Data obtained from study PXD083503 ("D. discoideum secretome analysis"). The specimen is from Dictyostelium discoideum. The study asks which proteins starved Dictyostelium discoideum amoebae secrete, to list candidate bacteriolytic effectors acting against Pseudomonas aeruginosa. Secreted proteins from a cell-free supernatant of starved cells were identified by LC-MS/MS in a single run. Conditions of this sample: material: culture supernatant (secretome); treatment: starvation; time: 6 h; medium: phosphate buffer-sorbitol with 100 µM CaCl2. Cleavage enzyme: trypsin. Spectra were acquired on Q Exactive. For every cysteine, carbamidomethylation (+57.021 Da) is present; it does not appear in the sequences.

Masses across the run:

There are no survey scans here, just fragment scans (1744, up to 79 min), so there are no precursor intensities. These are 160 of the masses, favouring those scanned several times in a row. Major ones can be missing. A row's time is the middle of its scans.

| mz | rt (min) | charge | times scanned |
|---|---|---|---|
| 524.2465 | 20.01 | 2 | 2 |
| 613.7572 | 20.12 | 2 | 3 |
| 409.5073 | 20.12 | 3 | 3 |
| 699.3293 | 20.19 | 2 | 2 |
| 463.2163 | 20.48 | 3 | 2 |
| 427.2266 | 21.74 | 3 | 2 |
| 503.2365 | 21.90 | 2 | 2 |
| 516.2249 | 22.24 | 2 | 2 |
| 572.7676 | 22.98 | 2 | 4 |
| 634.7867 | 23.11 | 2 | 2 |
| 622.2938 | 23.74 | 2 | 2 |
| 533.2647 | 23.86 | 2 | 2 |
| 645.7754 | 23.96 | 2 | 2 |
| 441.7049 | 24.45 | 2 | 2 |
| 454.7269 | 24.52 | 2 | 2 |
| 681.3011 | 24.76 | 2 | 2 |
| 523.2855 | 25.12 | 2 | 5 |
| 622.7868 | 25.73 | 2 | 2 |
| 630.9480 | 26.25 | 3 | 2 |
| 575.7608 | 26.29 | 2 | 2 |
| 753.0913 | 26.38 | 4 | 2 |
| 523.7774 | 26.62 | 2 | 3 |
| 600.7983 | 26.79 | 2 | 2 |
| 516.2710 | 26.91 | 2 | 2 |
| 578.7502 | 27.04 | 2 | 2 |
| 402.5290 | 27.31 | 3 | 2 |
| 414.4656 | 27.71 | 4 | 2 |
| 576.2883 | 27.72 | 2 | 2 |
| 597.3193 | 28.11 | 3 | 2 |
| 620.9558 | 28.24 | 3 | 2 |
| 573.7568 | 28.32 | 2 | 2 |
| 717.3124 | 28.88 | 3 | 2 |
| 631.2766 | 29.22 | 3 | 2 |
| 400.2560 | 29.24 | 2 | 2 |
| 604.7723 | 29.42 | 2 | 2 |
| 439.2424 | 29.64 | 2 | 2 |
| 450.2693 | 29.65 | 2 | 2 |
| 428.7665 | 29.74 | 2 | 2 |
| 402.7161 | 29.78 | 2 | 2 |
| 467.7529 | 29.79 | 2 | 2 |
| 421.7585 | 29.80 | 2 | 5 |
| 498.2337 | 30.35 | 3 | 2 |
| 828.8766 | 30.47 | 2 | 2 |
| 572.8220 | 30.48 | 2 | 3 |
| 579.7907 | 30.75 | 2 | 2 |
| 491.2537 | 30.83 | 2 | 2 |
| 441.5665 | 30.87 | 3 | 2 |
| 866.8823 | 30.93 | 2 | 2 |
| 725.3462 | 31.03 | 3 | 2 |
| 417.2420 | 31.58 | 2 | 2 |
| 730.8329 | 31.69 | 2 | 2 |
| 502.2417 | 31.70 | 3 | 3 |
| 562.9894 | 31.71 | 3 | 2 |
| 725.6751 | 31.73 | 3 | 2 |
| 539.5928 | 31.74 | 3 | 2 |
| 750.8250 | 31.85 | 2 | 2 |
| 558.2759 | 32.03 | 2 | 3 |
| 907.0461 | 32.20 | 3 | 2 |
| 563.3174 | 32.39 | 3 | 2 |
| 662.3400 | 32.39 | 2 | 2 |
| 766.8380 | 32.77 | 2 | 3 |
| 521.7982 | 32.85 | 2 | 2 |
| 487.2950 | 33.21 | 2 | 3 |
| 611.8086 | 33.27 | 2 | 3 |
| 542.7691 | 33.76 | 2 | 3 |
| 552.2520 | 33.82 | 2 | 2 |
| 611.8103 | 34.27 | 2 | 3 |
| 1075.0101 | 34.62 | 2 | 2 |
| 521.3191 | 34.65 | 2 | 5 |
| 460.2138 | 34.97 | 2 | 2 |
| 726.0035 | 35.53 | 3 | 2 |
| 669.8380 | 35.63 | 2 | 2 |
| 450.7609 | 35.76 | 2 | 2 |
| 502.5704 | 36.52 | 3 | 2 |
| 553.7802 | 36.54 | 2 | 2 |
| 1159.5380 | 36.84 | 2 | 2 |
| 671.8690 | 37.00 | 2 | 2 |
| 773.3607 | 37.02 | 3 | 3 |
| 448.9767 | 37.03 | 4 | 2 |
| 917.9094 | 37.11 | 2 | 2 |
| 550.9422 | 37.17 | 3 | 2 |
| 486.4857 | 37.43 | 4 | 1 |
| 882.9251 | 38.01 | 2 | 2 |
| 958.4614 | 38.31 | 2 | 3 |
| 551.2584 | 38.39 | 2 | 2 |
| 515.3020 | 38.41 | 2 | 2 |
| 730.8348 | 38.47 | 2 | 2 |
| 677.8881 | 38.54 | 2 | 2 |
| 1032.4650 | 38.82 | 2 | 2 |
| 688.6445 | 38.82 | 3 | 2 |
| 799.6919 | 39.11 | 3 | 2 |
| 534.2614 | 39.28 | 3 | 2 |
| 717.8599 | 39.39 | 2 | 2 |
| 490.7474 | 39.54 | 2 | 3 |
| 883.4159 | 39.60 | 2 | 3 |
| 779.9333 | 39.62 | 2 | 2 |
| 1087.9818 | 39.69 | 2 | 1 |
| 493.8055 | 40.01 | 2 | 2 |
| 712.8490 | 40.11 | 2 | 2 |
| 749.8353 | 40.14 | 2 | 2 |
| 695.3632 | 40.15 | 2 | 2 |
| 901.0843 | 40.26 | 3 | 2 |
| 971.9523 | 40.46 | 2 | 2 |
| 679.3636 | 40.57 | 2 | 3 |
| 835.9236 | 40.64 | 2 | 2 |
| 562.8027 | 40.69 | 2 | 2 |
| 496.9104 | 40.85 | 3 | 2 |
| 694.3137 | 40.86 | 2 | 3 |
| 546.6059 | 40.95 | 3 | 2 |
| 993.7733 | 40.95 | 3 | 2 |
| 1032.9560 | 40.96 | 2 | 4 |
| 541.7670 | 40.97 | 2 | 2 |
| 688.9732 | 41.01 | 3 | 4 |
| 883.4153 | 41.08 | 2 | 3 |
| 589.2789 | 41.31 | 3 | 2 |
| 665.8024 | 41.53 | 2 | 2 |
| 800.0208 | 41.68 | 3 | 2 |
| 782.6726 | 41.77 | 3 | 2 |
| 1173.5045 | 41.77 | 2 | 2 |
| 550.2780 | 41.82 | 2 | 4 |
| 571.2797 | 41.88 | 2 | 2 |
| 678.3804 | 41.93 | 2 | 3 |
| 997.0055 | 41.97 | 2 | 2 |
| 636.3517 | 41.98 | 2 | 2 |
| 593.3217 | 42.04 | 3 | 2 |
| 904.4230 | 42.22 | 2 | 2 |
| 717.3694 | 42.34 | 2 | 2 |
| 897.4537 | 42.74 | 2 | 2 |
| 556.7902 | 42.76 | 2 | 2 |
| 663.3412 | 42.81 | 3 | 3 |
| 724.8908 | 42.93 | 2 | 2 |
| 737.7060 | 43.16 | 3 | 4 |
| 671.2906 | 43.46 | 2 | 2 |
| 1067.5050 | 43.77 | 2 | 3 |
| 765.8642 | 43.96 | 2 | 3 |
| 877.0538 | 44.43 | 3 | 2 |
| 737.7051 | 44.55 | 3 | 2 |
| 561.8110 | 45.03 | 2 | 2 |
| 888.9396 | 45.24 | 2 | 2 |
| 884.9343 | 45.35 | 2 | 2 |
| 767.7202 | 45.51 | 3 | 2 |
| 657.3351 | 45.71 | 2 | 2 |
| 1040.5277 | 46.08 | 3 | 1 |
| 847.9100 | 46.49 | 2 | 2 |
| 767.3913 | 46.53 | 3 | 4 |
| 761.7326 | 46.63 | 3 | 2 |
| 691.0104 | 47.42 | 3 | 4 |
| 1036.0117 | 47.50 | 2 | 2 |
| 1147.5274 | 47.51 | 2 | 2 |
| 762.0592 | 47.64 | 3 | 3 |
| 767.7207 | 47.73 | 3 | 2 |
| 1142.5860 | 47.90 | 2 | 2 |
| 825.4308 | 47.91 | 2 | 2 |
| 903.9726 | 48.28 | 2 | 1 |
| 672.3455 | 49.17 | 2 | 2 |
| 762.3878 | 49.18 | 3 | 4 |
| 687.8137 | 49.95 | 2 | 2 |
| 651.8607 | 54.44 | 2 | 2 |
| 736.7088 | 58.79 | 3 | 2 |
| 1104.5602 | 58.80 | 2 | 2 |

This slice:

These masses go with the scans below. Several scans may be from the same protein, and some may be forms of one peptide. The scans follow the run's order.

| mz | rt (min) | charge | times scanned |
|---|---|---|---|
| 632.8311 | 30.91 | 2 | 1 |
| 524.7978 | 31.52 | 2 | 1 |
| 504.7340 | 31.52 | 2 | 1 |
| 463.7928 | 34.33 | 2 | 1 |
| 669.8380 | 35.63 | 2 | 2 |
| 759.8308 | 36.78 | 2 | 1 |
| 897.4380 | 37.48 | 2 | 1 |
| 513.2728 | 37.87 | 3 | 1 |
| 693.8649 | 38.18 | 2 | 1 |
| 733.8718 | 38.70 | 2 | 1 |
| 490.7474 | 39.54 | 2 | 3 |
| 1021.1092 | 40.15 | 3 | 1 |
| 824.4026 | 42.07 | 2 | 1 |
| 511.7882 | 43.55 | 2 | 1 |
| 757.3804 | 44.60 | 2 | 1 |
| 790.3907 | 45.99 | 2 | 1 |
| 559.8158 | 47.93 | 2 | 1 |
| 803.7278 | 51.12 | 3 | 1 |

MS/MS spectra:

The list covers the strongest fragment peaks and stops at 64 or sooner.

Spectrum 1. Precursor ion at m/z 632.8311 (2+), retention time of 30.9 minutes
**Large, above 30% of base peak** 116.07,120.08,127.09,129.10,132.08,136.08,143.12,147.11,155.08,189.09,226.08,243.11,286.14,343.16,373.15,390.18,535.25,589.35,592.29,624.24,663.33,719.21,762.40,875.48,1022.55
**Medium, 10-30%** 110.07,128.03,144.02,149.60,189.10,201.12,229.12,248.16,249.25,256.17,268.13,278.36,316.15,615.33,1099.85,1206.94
Candidate peptides:
- NQFIVAGSDSVK (prob. 99%)
Peak labels: imm(F) at 120.08, y1-H2O at 129.10, y1 at 147.11, b2-NH3 at 226.08, b2 at 243.11, b3-NH3 at 373.15, b3 at 390.18, y6 at 592.29, y7 at 663.33, y8 at 762.40, y9 at 875.48, y10 at 1022.55

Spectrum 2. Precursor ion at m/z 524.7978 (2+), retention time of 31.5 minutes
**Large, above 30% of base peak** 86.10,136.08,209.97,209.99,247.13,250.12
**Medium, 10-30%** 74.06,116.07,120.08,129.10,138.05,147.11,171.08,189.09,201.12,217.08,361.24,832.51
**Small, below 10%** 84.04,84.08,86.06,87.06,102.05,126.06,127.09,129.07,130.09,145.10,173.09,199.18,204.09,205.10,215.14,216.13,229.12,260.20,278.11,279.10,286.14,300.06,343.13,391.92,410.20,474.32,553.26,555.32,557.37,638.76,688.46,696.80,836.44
Candidate peptides:
- TDGSTIITIK (prob. 99%)
Peak labels: a1 at 74.06, imm(K-NH3) at 84.08, imm(L/I) at 86.10, y1-H2O at 129.10, y1-NH3 at 130.09, y1 at 147.11, a2 at 189.09, b2 at 217.08, y2 at 260.20, b4-H2O at 343.13, y3 at 361.24, y4 at 474.32, y6 at 688.46, y8 at 832.51

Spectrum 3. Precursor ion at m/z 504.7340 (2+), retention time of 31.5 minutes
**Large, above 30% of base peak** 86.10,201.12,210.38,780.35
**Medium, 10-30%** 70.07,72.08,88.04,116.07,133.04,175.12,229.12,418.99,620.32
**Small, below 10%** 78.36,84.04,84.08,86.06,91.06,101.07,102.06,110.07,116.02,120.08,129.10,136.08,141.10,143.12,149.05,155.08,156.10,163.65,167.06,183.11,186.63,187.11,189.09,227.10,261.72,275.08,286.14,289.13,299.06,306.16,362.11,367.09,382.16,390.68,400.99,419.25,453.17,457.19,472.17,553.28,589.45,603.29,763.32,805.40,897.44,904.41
Candidate peptides:
- DICNSIMR (prob. 98%)
Peak labels: imm(L/I) at 86.10, a1 at 88.04, imm(C(cam)) at 133.04, y1 at 175.12, a2 at 201.12, b2 at 229.12, int CN at 275.08, y2-NH3 at 289.13, y2 at 306.16, int CNS at 362.11, y6-NH3^2 at 382.16, y6^2 at 390.68, y3 at 419.25, y5-NH3 at 603.29, y5 at 620.32, y6-NH3 at 763.32, y6 at 780.35

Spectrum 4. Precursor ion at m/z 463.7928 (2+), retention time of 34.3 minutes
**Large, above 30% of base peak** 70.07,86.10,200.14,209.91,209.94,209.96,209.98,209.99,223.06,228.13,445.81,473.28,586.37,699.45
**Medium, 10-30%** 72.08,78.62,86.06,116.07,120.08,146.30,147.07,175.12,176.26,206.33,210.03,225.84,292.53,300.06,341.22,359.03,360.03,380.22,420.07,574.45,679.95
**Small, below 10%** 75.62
Candidate peptides:
- NLIIGAAVR (prob. 98%)
Peak labels: imm(V) at 72.08, imm(L/I) at 86.10, y1 at 175.12, a2 at 200.14, b2 at 228.13, b3 at 341.22, y5 at 473.28, y6 at 586.37, y7 at 699.45

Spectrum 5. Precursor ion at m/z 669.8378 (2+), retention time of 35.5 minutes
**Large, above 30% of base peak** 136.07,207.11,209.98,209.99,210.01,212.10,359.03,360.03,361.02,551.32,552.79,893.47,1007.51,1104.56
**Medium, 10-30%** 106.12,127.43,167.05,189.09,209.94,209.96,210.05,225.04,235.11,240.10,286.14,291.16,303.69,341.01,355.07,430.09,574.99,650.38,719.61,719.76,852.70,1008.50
Candidate peptides:
- YAPNDQVFLGSK (prob. 99%)
Peak labels: imm(Y) at 136.07, a2 at 207.11, b2 at 235.11, y3 at 291.16, y5 at 551.32, y10^2 at 552.79, y6 at 650.38, y8 at 893.47, y9 at 1007.51, y10 at 1104.56

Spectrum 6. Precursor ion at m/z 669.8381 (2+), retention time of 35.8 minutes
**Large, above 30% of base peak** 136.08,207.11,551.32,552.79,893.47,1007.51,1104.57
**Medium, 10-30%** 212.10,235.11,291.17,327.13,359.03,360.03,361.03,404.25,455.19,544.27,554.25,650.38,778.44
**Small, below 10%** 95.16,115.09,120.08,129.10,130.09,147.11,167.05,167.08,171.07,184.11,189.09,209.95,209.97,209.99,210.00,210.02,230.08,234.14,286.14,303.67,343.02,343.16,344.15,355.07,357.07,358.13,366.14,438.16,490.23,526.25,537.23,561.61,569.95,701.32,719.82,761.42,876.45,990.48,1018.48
The same precursor as scan 5 and at about the same time. Shared peaks include that scan's b2, y3, y5, y6, y8, y9, y10 and y10^2.
Candidate peptides:
- YAPNDQVFLGSK (prob. 99%)
Peak labels: imm(F) at 120.08, y1-H2O at 129.10, y1-NH3 at 130.09, imm(Y) at 136.08, y1 at 147.11, int PN-CO at 184.11, a2 at 207.11, int PN at 212.10, int ND at 230.08, y2 at 234.14, b2 at 235.11, y3 at 291.17, int PND at 327.13, int DQV at 343.16, int NDQ at 358.13, y4 at 404.25, int PNDQ at 455.19, int DQVF at 490.23, y10-NH3^2 at 544.27, y5 at 551.32, y10^2 at 552.79, int PNDQV at 554.25, y6 at 650.38, int PNDQVF at 701.32, y7-NH3 at 761.42, y7 at 778.44, y8-NH3 at 876.45, y8 at 893.47, y9-NH3 at 990.48, y9 at 1007.51, y10 at 1104.57

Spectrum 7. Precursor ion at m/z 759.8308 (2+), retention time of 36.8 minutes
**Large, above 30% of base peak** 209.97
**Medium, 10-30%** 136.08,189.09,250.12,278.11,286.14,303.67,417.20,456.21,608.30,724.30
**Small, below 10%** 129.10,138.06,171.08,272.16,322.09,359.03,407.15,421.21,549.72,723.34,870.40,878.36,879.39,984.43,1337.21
Candidate peptides:
- NYEQNFDFENAK (prob. 99%)
Peak labels: y1-H2O at 129.10, imm(Y) at 136.08, a2 at 250.12, b2 at 278.11, b3 at 407.15, y5 at 608.30, y6 at 723.34, y7 at 870.40, y8 at 984.43

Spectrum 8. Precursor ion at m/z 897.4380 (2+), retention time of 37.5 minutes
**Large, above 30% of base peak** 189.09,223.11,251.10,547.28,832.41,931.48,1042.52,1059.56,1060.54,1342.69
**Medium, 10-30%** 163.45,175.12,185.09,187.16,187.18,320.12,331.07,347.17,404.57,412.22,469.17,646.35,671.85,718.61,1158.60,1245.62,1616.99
Candidate peptides:
- SYSNPSVQVGEVSIGDR (prob. 99%)
Peak labels: y1 at 175.12, int PS at 185.09, a2 at 223.11, b2 at 251.10, b3-H2O at 320.12, y3 at 347.17, int PSVQ at 412.22, y5 at 547.28, y6 at 646.35, y13^2 at 671.85, y8 at 832.41, y9 at 931.48, y10-NH3 at 1042.52, y11 at 1158.60, y13 at 1342.69

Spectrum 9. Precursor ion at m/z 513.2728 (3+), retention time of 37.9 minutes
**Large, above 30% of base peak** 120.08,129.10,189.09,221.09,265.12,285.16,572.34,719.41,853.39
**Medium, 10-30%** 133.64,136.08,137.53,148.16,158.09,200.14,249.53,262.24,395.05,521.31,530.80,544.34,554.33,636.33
Candidate peptides:
- KSGISVIGCDFNIK (prob. 90%)
Peak labels: imm(F) at 120.08, y1-H2O at 129.10, y4 at 521.31, b6-H2O at 554.33, b6 at 572.34, y5 at 636.33, y7 at 853.39

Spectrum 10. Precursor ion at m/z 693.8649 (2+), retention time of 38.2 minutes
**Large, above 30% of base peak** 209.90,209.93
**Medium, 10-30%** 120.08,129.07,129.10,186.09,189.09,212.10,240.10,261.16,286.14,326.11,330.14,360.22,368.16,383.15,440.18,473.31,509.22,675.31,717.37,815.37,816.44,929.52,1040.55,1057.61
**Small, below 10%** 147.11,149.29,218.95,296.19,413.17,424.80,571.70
Candidate peptides:
- SGGQQLVEDIVNK (prob. 99%)
Peak labels: y1-H2O at 129.10, y1 at 147.11, y2 at 261.16, b4 at 330.14, y3 at 360.22, y4 at 473.31, y6 at 717.37, y7 at 816.44, y8 at 929.52, y9-NH3 at 1040.55

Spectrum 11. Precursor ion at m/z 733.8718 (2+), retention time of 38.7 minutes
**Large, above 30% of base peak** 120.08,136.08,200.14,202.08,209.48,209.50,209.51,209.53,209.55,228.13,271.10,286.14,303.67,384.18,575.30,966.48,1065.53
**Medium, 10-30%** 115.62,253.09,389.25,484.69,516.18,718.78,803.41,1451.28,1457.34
Candidate peptides:
- NSSIVYVEGELEK (prob. 99%)
Peak labels: imm(Y) at 136.08, b2 at 202.08, b3-H2O at 271.10, int VEG at 286.14, b4-H2O at 384.18, y3 at 389.25, y5 at 575.30, y7 at 803.41, y8 at 966.48, y9 at 1065.53

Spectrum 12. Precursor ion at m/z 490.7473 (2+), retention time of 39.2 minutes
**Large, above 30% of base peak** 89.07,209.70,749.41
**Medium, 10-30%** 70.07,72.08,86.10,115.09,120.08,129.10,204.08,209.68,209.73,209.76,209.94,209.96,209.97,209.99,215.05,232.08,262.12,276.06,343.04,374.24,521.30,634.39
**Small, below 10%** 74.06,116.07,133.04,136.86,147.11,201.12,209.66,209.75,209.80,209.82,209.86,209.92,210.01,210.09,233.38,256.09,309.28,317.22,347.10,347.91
Candidate peptides:
- ACDLFGGLK (prob. 99%)
Peak labels: imm(L/I) at 86.10, imm(F) at 120.08, y1-H2O at 129.10, imm(C(cam)) at 133.04, y1 at 147.11, a2 at 204.08, b2 at 232.08, int FGG at 262.12, y3 at 317.22, b3 at 347.10, y4 at 374.24, y5 at 521.30, y6 at 634.39, y7 at 749.41

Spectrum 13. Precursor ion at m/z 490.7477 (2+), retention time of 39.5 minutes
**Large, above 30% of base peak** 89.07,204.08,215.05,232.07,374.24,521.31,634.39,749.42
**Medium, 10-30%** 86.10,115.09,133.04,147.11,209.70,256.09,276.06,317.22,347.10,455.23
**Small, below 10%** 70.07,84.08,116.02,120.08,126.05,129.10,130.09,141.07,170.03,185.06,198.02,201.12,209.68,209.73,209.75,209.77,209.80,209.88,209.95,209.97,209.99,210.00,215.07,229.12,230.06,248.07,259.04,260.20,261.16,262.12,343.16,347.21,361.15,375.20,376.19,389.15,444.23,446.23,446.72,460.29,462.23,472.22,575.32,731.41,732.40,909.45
Same precursor as scan 12 and at about the same time. The peaks in common include that scan's b2, b3, y1, y3, y4, y5, y6 and y7.
Candidate peptides:
- ACDLFGGLK (prob. 99%)
Peak labels: imm(K-NH3) at 84.08, imm(L/I) at 86.10, imm(F) at 120.08, y1-H2O at 129.10, y1-NH3 at 130.09, imm(C(cam)) at 133.04, y1 at 147.11, int DL-CO at 201.12, a2 at 204.08, int DL at 229.12, b2 at 232.07, int CD-CO at 248.07, y2 at 260.20, y5^2 at 261.16, int FGG at 262.12, int CD at 276.06, y3 at 317.22, b3 at 347.10, y4 at 374.24, int LFGG at 375.20, int DLF at 376.19, int CDL at 389.15, y8-H2O^2 at 446.23, y8^2 at 455.23, y5 at 521.31, y6 at 634.39, y7-H2O at 731.41, y7-NH3 at 732.40, y7 at 749.42, y8 at 909.45

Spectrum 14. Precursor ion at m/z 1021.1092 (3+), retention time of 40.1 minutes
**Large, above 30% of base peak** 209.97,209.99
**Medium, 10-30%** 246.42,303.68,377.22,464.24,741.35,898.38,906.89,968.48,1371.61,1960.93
Candidate peptides:
- MQNNDFEQELPTNEGGDSSNINYSTTR (prob. 60%)
Peak labels: y3 at 377.22, y4 at 464.24, y6 at 741.35, y17-NH3^2 at 898.38, y17^2 at 906.89, y8 at 968.48, y13 at 1371.61

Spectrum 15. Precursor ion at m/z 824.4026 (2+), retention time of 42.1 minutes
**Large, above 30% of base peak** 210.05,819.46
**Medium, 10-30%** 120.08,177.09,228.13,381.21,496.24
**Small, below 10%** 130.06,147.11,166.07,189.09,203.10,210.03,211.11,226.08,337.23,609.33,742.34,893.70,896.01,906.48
Candidate peptides:
- LNNGNDNSPLLDSFK (prob. 99%)
Peak labels: imm(F) at 120.08, y1 at 147.11, b2-NH3 at 211.11, b2 at 228.13, y3 at 381.21, y4 at 496.24, y5 at 609.33, y7 at 819.46, y8 at 906.48

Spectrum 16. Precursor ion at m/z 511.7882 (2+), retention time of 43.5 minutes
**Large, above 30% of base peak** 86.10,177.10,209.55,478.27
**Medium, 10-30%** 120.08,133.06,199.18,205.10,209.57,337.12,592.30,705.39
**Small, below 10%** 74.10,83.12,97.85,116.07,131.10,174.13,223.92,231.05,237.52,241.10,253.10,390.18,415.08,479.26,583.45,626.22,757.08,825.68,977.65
Candidate peptides:
- GFILNPSFK (prob. 99%)
Peak labels: imm(L/I) at 86.10, imm(F) at 120.08, a2 at 177.10, b2 at 205.10, y4 at 478.27, y5 at 592.30, y6 at 705.39

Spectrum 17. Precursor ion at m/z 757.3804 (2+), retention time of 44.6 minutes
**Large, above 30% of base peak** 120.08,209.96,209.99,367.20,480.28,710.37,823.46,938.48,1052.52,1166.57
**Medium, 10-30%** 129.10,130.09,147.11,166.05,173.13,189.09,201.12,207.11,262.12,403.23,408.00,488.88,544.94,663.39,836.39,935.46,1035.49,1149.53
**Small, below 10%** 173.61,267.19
Candidate peptides:
- LSFNNDITEIGYK (prob. 99%)
Peak labels: imm(F) at 120.08, y1-H2O at 129.10, y1-NH3 at 130.09, y1 at 147.11, a2 at 173.13, b2 at 201.12, int FN at 262.12, y3 at 367.20, y4 at 480.28, y6 at 710.37, y7 at 823.46, y8 at 938.48, y9-NH3 at 1035.49, y9 at 1052.52, y10-NH3 at 1149.53, y10 at 1166.57

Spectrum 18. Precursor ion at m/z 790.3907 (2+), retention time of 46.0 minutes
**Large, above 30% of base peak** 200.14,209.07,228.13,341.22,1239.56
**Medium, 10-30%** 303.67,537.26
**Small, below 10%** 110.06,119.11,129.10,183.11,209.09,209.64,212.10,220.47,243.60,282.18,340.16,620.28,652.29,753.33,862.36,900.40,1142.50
Candidate peptides:
- NLLPNQFTDFNEK (prob. 99%)
Peak labels: y1-H2O at 129.10, a2 at 200.14, int PN at 212.10, b2 at 228.13, int PNQ at 340.16, b3 at 341.22, y4 at 537.26, y10^2 at 620.28, y5 at 652.29, y6 at 753.33, y7 at 900.40, y9 at 1142.50, y10 at 1239.56

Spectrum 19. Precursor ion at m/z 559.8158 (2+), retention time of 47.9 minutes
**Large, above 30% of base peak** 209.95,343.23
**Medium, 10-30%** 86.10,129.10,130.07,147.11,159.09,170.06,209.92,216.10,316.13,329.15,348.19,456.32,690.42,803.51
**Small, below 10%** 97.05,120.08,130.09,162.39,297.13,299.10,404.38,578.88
Candidate peptides:
- WELYALPVK (prob. 99%)
Peak labels: imm(L/I) at 86.10, y1-H2O at 129.10, y1-NH3 at 130.09, y1 at 147.11, imm(W) at 159.09, b2 at 316.13, y3 at 343.23, int LYA at 348.19, y4 at 456.32, y6 at 690.42, y7 at 803.51

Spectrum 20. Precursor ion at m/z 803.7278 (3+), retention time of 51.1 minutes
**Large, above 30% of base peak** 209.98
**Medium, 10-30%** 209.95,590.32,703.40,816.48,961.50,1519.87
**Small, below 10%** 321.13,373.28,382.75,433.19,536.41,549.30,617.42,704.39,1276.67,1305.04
Candidate peptides:
- EVEGFLQNSETETEILTQVDK (prob. 60%)
Peak labels: y5 at 590.32, y6 at 703.40, y7 at 816.48, y11 at 1276.67

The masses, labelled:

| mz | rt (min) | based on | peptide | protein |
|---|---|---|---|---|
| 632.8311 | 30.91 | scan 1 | NQFIVAGSDSVK | dscE |
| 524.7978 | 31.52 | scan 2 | TDGSTIITIK | gp130 |
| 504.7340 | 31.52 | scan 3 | DICNSIMR | Saposin B domain-containing protein (Q54F52) |
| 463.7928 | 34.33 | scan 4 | NLIIGAAVR | Uncharacterized protein (Q54TU4) |
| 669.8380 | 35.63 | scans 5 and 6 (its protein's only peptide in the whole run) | YAPNDQVFLGSK | Uncharacterized protein (Q86L42) (rests on one peptide) |
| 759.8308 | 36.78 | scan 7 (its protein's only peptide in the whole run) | NYEQNFDFENAK | smlA (rests on one peptide) |
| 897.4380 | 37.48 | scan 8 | SYSNPSVQVGEVSIGDR | dscE |
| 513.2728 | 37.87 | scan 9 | KSGISVIGCDFNIK | gp130 |
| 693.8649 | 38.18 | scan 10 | SGGQQLVEDIVNK | Saposin B domain-containing protein (Q54F52) |
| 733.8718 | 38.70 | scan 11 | NSSIVYVEGELEK | Saposin B-type domain-containing protein (Q54SX7) |
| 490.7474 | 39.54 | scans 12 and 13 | ACDLFGGLK | Saposin B-type domain-containing protein (Q54SX7) |
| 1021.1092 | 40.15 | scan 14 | MQNNDFEQELPTNEGGDSSNINYSTTR (uncertain) | gp130, if the peptide is right |
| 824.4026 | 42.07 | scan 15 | LNNGNDNSPLLDSFK | Uncharacterized protein (Q54TU4) |
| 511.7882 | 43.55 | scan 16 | GFILNPSFK | gp130 |
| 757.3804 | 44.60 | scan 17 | LSFNNDITEIGYK | gp130 |
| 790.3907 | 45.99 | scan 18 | NLLPNQFTDFNEK | gp130 |
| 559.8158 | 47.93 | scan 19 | WELYALPVK | dscE |
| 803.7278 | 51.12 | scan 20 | EVEGFLQNSETETEILTQVDK (uncertain) | Saposin B-type domain-containing protein (Q54SX7), if the peptide is right |

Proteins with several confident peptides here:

- Scans 1, 8 and 19: 3 peptides of Discoidin-2 (dscE, P42530). These scans cover residues 60-71 and 149-174 of its 257 residues.
- Scans 2, 9, 16, 17 and 18: 5 peptides of Glycoprotein 130 (gp130, Q95US4). These scans cover residues 219-231, 284-292, 328-341, 431-443 and 464-473 of its 768 residues. Scan 14 may belong here too.
- Scans 3 and 10: 2 peptides of Saposin B domain-containing protein (DDB_G0291113, Q54F52). These scans cover residues 346-366 of its 416 residues.
- Scans 4 and 15: 2 peptides of Uncharacterized protein (DDB_G0281495, Q54TU4). These scans cover residues 38-52 and 91-99 of its 420 residues.
- Scans 11, 12 and 13: 2 peptides of Saposin B-type domain-containing protein (DDB_G0282153, Q54SX7). These scans cover residues 41-53 and 141-149 of its 196 residues. Scan 20 may belong here too.